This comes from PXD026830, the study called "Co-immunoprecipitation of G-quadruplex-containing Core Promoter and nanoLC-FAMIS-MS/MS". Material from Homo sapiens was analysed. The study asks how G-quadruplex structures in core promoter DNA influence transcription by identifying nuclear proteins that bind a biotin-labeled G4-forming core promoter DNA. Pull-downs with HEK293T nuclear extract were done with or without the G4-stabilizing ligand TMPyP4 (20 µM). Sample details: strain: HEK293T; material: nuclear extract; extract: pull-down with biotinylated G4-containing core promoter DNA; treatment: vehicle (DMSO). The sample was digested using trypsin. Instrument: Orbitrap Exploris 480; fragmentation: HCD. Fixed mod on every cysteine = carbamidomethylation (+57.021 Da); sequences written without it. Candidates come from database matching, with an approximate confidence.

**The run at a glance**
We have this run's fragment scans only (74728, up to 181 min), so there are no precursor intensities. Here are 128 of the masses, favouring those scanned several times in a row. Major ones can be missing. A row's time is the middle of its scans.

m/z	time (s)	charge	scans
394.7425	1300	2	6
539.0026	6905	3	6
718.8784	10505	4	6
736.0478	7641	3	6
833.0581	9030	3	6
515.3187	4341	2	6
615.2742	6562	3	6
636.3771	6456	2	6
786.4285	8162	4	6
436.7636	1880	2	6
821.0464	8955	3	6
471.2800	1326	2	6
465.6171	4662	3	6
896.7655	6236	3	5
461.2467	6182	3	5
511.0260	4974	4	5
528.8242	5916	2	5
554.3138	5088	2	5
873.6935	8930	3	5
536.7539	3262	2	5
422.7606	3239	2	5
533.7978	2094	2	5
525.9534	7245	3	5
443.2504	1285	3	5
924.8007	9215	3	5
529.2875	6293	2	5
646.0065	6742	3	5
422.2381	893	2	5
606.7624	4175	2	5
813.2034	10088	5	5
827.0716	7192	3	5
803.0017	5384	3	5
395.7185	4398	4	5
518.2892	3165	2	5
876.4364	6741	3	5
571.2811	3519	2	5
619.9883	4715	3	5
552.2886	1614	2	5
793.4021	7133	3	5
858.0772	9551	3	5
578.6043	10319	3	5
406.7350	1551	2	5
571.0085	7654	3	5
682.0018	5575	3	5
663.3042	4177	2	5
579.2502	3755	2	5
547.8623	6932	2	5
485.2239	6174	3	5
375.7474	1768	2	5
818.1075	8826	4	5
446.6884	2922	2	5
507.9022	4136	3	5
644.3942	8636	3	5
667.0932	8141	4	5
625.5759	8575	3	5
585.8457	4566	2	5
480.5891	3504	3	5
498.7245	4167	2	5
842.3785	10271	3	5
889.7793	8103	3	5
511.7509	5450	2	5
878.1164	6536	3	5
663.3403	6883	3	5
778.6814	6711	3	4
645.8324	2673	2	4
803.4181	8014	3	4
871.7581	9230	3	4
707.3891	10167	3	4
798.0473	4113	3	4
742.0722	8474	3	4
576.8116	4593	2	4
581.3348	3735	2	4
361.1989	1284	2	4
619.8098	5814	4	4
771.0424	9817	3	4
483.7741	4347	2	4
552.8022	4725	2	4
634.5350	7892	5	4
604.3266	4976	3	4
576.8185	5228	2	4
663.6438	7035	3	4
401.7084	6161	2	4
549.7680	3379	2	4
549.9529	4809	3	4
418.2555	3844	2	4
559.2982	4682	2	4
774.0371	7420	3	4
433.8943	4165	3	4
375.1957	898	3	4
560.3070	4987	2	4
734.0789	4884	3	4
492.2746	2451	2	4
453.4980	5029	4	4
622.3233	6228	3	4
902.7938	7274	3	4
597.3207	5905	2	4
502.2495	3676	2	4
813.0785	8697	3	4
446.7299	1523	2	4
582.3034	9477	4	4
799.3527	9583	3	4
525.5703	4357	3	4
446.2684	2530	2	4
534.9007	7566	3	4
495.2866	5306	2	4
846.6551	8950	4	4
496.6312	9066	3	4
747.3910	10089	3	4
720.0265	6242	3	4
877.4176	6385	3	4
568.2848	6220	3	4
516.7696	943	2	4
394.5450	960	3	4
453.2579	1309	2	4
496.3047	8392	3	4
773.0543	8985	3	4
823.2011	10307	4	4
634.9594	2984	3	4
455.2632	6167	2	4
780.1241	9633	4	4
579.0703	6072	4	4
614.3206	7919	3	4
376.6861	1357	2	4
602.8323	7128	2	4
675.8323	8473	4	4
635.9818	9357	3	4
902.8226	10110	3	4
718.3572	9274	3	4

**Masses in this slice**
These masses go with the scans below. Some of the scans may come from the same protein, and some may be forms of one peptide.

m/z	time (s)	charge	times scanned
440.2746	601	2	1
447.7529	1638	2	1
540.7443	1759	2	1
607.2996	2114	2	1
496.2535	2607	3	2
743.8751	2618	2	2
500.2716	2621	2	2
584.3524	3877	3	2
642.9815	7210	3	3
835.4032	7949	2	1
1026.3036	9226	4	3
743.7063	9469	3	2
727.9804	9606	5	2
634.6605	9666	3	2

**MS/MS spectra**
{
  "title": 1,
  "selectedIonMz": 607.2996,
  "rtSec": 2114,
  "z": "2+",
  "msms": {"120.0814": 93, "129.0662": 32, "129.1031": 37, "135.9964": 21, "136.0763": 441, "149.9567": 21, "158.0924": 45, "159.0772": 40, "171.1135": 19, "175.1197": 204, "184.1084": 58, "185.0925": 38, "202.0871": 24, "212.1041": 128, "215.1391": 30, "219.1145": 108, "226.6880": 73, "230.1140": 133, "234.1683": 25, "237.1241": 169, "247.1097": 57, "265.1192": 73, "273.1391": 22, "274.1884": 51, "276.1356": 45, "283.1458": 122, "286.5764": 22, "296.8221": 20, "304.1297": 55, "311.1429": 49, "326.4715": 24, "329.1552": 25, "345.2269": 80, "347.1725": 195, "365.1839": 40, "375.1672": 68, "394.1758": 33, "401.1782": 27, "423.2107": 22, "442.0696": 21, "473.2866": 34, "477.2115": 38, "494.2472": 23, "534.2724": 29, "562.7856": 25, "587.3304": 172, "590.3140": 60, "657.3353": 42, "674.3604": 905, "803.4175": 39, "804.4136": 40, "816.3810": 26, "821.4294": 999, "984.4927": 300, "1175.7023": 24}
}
Labelled peaks:
175.12 y1
274.19 y2
345.23 y3
473.29 y4
587.33 y5
674.36 y6
821.43 y7
984.49 y8
129.07 b2
230.11 b3
158.09 y1-NH3
657.34 y6-NH3
803.42 y7-H2O
534.27 y9-H2O++
562.79 y10-H2O++
212.10 b3-H2O
375.17 b4-H2O
159.08 internal GT
171.11 internal AV
237.12 internal TY-CO
247.11 internal TY-H2O
265.12 internal TY
283.15 internal YF-CO
311.14 internal YF
401.18 internal SNQA
477.21 internal FSNQ
120.08 Imm-F
136.08 Imm-Y
804.41 y7-H2O M+1
Candidates, best first:
* AGTYFSNQAVR - 0.99

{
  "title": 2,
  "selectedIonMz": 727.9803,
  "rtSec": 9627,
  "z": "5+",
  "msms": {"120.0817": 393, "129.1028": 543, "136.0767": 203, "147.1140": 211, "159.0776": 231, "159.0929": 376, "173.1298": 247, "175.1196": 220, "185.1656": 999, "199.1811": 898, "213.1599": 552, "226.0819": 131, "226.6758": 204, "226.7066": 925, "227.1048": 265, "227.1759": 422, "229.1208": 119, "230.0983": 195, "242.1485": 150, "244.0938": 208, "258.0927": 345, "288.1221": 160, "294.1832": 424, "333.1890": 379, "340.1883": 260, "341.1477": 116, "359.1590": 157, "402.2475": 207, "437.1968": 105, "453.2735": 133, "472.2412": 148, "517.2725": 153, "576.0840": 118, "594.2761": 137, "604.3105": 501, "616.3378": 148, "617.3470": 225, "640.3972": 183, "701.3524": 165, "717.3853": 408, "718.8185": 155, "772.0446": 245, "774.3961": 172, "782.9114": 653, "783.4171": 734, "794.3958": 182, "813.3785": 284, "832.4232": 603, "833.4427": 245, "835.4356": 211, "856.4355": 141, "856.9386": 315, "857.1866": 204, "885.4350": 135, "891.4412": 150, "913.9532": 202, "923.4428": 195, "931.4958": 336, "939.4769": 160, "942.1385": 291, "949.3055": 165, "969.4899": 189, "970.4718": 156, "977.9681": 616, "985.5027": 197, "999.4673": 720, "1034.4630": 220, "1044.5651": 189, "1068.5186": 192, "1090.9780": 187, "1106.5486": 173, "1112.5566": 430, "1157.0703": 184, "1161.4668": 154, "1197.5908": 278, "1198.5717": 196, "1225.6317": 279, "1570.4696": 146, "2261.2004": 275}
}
Labelled peaks:
175.12 y1
333.19 y3
604.31 y6
717.39 y7
832.42 y8
931.50 y9
1044.57 y10
701.35 y13++
594.28 y16+++
977.97 y18++
1106.55 y21++
1157.07 y22++
942.14 y27+++
213.16 b2
185.17 a2
288.12 internal SAE
359.16 internal SAEA
136.08 Imm-Y
Candidates, best first:
* VLSAEALKPGMLLTGTVSSLEDHGYLVDIGVDGTR, carrying a sodium ion in place of a proton (+21.982 Da) at an undetermined site - 0.40
* other - 0.60

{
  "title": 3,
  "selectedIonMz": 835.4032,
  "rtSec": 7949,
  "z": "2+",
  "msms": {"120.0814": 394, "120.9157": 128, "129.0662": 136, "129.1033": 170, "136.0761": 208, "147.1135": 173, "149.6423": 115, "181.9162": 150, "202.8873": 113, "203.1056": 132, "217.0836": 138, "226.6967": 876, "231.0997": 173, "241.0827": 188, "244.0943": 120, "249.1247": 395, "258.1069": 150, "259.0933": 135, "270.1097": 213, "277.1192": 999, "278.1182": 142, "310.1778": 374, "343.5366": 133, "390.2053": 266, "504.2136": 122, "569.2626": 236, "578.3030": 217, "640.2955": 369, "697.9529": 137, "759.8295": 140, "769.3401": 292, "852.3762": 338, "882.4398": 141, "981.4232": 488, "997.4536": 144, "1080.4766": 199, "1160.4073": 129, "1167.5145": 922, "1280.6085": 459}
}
Labelled peaks:
852.38 y7
981.42 y8
1080.48 y9
1167.51 y10
1280.61 y11
277.12 b2
390.21 b3
249.12 a2
217.08 internal ES
120.08 Imm-F
Candidates, best first:
* FEILSVESLCEGMR - 0.90

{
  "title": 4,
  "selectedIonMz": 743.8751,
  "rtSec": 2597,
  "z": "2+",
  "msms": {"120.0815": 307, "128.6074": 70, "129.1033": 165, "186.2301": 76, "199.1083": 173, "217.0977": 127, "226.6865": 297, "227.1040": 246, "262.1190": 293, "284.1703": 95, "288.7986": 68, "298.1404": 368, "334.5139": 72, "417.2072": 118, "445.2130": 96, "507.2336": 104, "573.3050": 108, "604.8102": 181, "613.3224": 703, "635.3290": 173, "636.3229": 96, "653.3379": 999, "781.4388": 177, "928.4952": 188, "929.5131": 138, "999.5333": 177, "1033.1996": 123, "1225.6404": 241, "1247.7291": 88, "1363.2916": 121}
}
Labelled peaks:
284.17 y2
653.34 y6
781.44 y7
928.50 y8
999.53 y9
1225.64 y11
613.32 y11++
262.12 b2
129.10 y1-H2O
635.33 y6-H2O
604.81 y11-NH3++
199.11 internal PE-CO
227.10 internal PE
298.14 internal PEA
507.23 internal PGNTH
573.31 internal PEAFK
120.08 Imm-F
Candidates, best first:
* FNPEAFKPGNTHK - 0.99

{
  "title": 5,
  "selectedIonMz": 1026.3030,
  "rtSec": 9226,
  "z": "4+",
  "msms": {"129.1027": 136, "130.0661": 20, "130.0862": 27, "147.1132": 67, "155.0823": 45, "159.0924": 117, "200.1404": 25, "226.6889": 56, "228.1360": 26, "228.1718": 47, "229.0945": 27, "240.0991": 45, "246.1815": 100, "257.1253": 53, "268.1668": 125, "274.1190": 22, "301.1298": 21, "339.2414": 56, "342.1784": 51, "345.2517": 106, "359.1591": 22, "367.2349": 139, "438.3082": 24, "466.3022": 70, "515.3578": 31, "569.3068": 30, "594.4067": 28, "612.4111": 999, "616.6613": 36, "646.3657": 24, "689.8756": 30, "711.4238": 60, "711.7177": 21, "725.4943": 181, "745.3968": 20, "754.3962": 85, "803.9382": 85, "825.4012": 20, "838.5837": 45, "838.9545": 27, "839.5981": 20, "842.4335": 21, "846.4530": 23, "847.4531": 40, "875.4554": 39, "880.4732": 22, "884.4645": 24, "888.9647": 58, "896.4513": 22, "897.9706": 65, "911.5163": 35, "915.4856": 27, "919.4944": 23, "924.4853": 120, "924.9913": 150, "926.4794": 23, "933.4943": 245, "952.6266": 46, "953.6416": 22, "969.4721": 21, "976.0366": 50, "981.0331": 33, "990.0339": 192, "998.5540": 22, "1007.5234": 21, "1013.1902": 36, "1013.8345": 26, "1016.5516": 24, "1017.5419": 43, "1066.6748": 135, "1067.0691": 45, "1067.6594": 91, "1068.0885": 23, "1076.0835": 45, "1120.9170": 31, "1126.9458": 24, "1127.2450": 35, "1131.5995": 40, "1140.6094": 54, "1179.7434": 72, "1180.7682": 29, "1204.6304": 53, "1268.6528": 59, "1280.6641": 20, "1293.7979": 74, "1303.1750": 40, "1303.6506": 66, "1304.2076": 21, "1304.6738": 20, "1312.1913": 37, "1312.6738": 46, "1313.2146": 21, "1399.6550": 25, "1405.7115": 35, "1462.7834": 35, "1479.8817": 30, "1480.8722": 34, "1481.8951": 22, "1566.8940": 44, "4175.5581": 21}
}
Labelled peaks:
147.11 y1
246.18 y2
345.25 y3
515.36 y5
612.41 y6
725.49 y7
838.58 y8
952.63 y9
1066.67 y10
1179.74 y11
1293.80 y12
1479.88 y13
1566.89 y14
228.17 b2
711.42 b8
911.52 b10
998.55 b11
646.37 b14++
689.88 b15++
754.40 b16++
803.94 b17++
847.45 b18++
897.97 b19++
933.49 b20++
990.03 b21++
1076.08 b23++
1140.61 b24++
1204.63 b25++
1268.65 b26++
1312.19 b27++
129.10 y1-H2O
130.09 y1-NH3
268.17 b3-NH3
569.31 b13-NH3++
745.40 b16-H2O++
838.95 b18-NH3++
888.96 b19-H2O++
924.49 b20-H2O++
924.99 b20-NH3++
981.03 b21-H2O++
1016.55 b22-H2O++
1067.07 b23-H2O++
1131.60 b24-H2O++
1303.18 b27-H2O++
1303.65 b27-NH3++
155.08 internal PG
200.14 internal NL-CO
228.14 internal NL
229.09 internal NN
257.13 internal QQ
274.12 internal SW
301.13 internal WN
342.18 internal NLN
359.16 internal TEQ
367.23 internal PGLV
466.30 internal PGLVV
159.09 Imm-W
Candidates, best first:
* VKGNGGVVSLSVGHSEVSTAIATEQQSWNLNNLLPGLVVK - 0.99

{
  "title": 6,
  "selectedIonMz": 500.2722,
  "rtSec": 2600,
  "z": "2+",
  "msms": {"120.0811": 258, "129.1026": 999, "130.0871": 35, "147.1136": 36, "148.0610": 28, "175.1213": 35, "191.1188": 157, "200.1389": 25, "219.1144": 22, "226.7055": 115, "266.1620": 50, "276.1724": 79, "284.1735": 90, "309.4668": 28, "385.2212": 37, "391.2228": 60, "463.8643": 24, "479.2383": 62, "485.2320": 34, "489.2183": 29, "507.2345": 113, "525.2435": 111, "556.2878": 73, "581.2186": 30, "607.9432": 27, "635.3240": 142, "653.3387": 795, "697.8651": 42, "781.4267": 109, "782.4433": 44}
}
Labelled peaks:
147.11 y1
284.17 y2
385.22 y3
556.29 y5
653.34 y6
391.22 y7++
219.11 b2
129.10 y1-H2O
130.09 y1-NH3
266.16 y2-H2O
635.32 y6-H2O
191.12 a2
276.17 internal FK
507.23 internal PGNTH
120.08 Imm-F
Candidates, best first:
* AFKPGNTHK - 0.99

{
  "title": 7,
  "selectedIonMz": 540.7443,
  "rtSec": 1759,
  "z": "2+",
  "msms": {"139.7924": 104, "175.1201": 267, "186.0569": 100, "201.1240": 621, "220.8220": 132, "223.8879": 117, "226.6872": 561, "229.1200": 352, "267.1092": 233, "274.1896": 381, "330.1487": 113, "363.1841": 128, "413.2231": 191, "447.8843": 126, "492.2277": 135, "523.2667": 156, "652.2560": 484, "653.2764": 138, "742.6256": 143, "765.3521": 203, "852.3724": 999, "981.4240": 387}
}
Labelled peaks:
175.12 y1
363.18 y3
492.23 y4
652.26 y5
765.35 y6
852.37 y7
981.42 y8
229.12 b2
201.12 a2
Candidates, best first:
* VESLCEGMR - 0.99

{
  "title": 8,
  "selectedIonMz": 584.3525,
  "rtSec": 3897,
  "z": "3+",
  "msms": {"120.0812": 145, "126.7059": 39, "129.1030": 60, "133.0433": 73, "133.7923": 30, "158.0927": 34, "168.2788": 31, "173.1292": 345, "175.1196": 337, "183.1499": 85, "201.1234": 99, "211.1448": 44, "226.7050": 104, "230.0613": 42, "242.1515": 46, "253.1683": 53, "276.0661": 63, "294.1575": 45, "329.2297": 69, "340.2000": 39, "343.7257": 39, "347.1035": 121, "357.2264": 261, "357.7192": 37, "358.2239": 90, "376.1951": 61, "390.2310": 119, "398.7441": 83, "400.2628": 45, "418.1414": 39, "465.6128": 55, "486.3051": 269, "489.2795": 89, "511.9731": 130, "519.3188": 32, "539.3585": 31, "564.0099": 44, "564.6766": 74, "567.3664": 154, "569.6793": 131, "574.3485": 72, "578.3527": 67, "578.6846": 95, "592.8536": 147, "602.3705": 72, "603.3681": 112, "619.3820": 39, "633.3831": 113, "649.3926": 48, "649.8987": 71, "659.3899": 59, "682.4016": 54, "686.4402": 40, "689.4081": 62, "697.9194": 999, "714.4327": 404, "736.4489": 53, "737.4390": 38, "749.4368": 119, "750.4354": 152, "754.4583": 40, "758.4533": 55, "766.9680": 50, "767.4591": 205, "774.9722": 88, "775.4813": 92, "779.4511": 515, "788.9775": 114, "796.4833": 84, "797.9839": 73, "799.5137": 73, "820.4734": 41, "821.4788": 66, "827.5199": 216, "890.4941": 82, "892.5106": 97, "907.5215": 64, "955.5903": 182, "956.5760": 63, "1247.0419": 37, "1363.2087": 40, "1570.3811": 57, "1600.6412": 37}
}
Labelled peaks:
175.12 y1
486.31 y4
796.48 y7
398.74 y7++
519.32 y9++
592.85 y10++
649.39 y11++
697.92 y12++
465.61 y12+++
201.12 b2
357.23 b3
567.37 b5
714.43 b6
357.72 b6++
827.52 b7
955.59 b8
633.38 b11++
788.98 b14++
158.09 y1-NH3
682.40 y6-NH3
779.45 y7-NH3
390.23 y7-NH3++
907.52 y8-NH3
689.41 y12-NH3++
766.97 y13-H2O++
767.46 y13-NH3++
340.20 b3-NH3
173.13 a2
329.23 a3
686.44 a6
578.35 precursor-H2O+++
578.68 precursor-NH3+++
183.15 internal PI-CO
211.14 internal PI
242.15 internal LQ
120.08 Imm-F
649.90 y11++ M+1
Candidates, best first:
* SLRPIFLQPGRPLTR - 0.99

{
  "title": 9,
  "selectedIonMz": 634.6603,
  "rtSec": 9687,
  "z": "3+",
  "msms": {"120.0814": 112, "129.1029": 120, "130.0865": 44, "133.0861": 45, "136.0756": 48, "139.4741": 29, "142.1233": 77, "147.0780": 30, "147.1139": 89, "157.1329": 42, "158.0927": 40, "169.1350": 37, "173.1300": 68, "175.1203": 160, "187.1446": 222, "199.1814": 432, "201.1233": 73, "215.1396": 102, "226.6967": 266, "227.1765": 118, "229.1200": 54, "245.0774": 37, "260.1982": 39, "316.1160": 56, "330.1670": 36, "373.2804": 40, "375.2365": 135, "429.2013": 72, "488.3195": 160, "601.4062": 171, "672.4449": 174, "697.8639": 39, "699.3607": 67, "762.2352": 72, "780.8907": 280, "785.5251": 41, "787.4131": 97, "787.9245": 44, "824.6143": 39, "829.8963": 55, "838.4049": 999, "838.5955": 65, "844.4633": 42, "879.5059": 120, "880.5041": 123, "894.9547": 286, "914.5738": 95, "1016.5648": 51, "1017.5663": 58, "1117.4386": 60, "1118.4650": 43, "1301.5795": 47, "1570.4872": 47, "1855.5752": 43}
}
Labelled peaks:
175.12 y1
375.24 y3
488.32 y4
601.41 y5
672.44 y6
785.53 y7
914.57 y8
699.36 y12++
780.89 y13++
838.40 y14++
894.95 y15++
227.18 b2
1117.44 b9
1301.58 b11
158.09 y1-NH3
829.90 y14-NH3++
199.18 a2
173.13 internal LS-CO
201.12 internal LS
229.12 internal ID
136.08 Imm-Y
Candidates, best first:
* IIDYSQMDELALLSLR + a sodium ion in place of a proton (+21.982 Da) (site open) - 0.90

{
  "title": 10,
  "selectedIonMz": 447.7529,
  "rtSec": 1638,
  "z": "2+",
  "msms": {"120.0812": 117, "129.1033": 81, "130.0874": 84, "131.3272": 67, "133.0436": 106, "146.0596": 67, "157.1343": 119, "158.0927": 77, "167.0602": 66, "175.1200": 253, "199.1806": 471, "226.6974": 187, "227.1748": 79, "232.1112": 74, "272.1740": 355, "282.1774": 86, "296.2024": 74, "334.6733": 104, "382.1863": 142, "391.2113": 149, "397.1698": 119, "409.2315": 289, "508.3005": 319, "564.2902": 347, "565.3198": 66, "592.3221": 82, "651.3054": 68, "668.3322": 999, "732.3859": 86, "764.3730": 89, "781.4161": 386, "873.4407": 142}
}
Labelled peaks:
175.12 y1
272.17 y2
409.23 y3
508.30 y4
668.33 y5
334.67 y5++
781.42 y6
391.21 y6++
227.17 b2
158.09 y1-NH3
651.31 y5-NH3
199.18 a2
133.04 Imm-C(cam)
Candidates, best first:
* ILCVHPR - 0.99

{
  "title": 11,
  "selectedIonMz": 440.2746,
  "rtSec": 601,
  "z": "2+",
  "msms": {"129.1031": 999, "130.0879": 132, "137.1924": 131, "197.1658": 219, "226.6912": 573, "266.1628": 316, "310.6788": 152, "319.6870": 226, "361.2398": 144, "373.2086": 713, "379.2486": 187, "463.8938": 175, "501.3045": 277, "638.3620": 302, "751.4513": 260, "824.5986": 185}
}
Labelled peaks:
373.21 y3
501.30 y4
638.36 y5
319.69 y5++
751.45 y6
379.25 b3
129.10 y1-H2O
130.09 y1-NH3
310.68 y5-H2O++
361.24 b3-H2O
266.16 internal HK
Candidates, best first:
* KIHKPEK - 0.99

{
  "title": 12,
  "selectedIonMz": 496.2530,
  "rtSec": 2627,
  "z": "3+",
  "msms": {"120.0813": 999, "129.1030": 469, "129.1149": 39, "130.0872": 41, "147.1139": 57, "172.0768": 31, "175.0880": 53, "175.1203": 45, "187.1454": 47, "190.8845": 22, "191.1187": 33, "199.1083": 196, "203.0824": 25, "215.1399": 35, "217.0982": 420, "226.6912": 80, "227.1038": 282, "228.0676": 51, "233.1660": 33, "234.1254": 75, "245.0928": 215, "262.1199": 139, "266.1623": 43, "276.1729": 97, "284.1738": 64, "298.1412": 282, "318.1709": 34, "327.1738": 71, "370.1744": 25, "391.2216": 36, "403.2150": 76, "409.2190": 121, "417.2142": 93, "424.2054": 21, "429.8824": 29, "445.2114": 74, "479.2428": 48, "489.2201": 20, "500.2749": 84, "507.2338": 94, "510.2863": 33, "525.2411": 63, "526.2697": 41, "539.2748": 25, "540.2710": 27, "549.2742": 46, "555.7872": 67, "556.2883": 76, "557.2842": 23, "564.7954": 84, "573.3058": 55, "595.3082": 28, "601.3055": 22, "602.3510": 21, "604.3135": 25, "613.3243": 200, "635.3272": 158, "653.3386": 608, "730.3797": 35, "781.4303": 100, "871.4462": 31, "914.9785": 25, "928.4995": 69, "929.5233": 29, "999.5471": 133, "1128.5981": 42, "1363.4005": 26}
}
The same neutral mass as scan 4, at another charge. Recurring here: that scan's b2, y2, y6, y7, y8, y9 and y11++.
Labelled peaks:
147.11 y1
284.17 y2
556.29 y5
653.34 y6
327.17 y6++
781.43 y7
391.22 y7++
928.50 y8
999.55 y9
500.27 y9++
1128.60 y10
564.80 y10++
613.32 y11++
409.22 y11+++
262.12 b2
129.10 y1-H2O
130.09 y1-NH3
266.16 y2-H2O
635.33 y6-H2O
318.17 y6-H2O++
555.79 y10-H2O++
604.31 y11-H2O++
245.09 b2-NH3
234.13 a2
199.11 internal PE-CO
227.10 internal PE
276.17 internal FK
298.14 internal PEA
370.17 internal PGNT
445.21 internal PEAF
507.23 internal PGNTH
573.31 internal PEAFK
120.08 Imm-F
Candidates, best first:
* FNPEAFKPGNTHK - 0.99

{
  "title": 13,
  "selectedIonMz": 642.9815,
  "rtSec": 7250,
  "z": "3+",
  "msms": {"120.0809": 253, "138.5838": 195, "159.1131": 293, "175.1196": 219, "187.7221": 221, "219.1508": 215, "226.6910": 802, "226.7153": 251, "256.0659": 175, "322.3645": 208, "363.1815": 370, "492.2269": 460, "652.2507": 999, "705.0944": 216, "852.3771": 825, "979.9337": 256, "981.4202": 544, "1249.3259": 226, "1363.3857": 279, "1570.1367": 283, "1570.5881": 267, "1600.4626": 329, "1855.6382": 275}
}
Against scan 7, this peptide measures about 846.45 Da heavier. Recurring here: scan 7's y1, y3, y4, y5, y7 and y8.
Labelled peaks:
175.12 y1
363.18 y3
492.23 y4
652.25 y5
852.38 y7
981.42 y8
120.08 Imm-F
Candidates, best first:
* EKFEILSVESLCEGMR - 0.90

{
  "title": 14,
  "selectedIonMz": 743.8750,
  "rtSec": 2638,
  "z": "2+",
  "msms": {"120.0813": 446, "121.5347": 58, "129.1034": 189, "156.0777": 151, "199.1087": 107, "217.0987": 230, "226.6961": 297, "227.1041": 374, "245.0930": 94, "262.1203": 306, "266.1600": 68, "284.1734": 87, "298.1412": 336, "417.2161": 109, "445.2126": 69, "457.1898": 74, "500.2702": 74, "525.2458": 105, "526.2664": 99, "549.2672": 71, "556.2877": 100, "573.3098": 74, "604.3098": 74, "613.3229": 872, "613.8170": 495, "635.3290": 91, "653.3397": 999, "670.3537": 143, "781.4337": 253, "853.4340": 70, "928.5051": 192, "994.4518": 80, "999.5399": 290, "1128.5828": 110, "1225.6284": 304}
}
The same precursor as scan 4. Shared peaks include that scan's b2, y2, y6, y7, y8, y9, y11 and y11++.
Labelled peaks:
284.17 y2
556.29 y5
653.34 y6
781.43 y7
928.51 y8
999.54 y9
500.27 y9++
1128.58 y10
1225.63 y11
613.32 y11++
670.35 y12++
262.12 b2
129.10 y1-H2O
266.16 y2-H2O
635.33 y6-H2O
604.31 y11-H2O++
245.09 b2-NH3
199.11 internal PE-CO
227.10 internal PE
298.14 internal PEA
445.21 internal PEAF
573.31 internal PEAFK
120.08 Imm-F
Candidates, best first:
* FNPEAFKPGNTHK - 0.99

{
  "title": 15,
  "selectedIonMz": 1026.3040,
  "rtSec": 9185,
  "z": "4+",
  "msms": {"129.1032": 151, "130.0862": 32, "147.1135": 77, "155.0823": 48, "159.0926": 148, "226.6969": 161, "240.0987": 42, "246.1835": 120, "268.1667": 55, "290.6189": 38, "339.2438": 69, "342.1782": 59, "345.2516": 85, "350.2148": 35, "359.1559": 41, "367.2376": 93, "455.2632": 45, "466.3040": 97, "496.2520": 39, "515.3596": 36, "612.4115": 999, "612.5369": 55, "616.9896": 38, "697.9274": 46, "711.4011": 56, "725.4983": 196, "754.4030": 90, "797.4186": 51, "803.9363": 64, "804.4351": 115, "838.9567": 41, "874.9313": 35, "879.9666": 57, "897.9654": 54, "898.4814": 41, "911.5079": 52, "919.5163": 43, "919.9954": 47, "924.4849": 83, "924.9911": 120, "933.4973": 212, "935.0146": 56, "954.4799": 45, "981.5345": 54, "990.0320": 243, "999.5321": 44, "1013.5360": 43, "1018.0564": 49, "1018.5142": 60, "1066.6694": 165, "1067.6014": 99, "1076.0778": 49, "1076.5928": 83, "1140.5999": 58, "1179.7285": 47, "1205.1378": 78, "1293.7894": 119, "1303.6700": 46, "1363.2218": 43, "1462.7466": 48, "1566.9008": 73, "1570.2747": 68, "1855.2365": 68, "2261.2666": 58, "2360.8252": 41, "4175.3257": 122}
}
Same precursor as scan 5. Recurring here: scan 5's y3, y5, y6, y7, y10, y11, y12 and y14.
Labelled peaks:
147.11 y1
246.18 y2
345.25 y3
515.36 y5
612.41 y6
725.50 y7
1066.67 y10
1179.73 y11
1293.79 y12
1566.90 y14
1205.14 y22++
711.40 b8
754.40 b16++
803.94 b17++
897.97 b19++
933.50 b20++
990.03 b21++
1076.08 b23++
1140.60 b24++
129.10 y1-H2O
130.09 y1-NH3
1018.06 y18-H2O++
268.17 b3-NH3
496.25 b6-NH3
981.53 b11-NH3
924.48 b20-H2O++
924.99 b20-NH3++
1303.67 b27-NH3++
155.08 internal PG
342.18 internal NLN
359.16 internal TEQ
367.24 internal PGLV
455.26 internal LNNL
466.30 internal PGLVV
159.09 Imm-W
804.44 b17++ M+1
Candidates, best first:
* VKGNGGVVSLSVGHSEVSTAIATEQQSWNLNNLLPGLVVK - 0.90

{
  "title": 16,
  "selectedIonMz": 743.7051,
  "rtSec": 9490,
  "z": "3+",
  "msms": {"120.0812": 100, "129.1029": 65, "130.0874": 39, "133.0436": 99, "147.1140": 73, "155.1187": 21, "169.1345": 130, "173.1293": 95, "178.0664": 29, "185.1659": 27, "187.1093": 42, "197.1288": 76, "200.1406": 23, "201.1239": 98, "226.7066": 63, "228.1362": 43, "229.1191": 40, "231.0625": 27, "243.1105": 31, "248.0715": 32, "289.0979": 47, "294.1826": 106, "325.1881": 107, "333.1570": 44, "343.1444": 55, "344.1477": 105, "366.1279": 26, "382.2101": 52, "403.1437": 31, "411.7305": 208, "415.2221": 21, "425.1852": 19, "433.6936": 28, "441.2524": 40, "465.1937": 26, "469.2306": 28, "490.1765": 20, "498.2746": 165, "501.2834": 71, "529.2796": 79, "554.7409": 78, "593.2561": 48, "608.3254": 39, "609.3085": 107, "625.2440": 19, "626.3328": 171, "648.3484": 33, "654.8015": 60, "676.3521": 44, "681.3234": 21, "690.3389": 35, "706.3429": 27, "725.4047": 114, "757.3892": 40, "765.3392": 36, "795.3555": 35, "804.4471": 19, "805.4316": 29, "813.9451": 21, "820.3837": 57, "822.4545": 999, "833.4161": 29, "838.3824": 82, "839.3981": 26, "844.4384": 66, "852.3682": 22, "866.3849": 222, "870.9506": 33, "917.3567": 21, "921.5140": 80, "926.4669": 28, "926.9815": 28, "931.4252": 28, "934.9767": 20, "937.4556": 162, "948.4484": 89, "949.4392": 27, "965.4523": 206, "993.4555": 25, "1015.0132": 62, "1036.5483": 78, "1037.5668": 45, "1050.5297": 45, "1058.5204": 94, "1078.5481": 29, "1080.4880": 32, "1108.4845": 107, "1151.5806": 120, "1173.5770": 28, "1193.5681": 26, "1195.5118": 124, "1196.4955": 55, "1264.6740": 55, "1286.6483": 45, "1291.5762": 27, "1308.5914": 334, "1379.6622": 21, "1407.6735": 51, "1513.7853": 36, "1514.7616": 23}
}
Labelled peaks: none made
Candidates, best first: not identified

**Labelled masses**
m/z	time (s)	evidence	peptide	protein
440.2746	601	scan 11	KIHKPEK	PDCD11
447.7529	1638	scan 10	ILCVHPR	PDCD11
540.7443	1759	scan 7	VESLCEGMR	PDCD11
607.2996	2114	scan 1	AGTYFSNQAVR	PDCD11
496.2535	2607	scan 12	FNPEAFKPGNTHK	PDCD11
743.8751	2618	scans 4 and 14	FNPEAFKPGNTHK	PDCD11
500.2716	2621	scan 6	AFKPGNTHK	PDCD11
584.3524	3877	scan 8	SLRPIFLQPGRPLTR	PDCD11
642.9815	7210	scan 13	EKFEILSVESLCEGMR	PDCD11
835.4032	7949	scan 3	FEILSVESLCEGMR	PDCD11
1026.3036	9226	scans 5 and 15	VKGNGGVVSLSVGHSEVSTAIATEQQSWNLNNLLPGLVVK	PDCD11
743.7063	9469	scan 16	unknown	-
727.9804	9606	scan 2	VLSAEALKPGMLLTGTVSSLEDHGYLVDIGVDGTR + a sodium ion in place of a proton (+21.982 Da) (site open) (only a guess)	PDCD11, if the peptide is right
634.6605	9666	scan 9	IIDYSQMDELALLSLR and a sodium ion in place of a proton (+21.982 Da), position not fixed by the fragments	PDCD11

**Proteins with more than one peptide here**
- Scans 1, 3, 4, 5, 6, 7, 8, 9, 10, 11, 12, 13, 14 and 15: 11 peptides of Protein RRP5 homolog (PDCD11, Q14690). These scans cover residues 15-21, 70-85, 246-285, 318-328, 331-337, 344-358, 406-418 and 421-436 of its 1871 residues. Scan 2 may belong here too.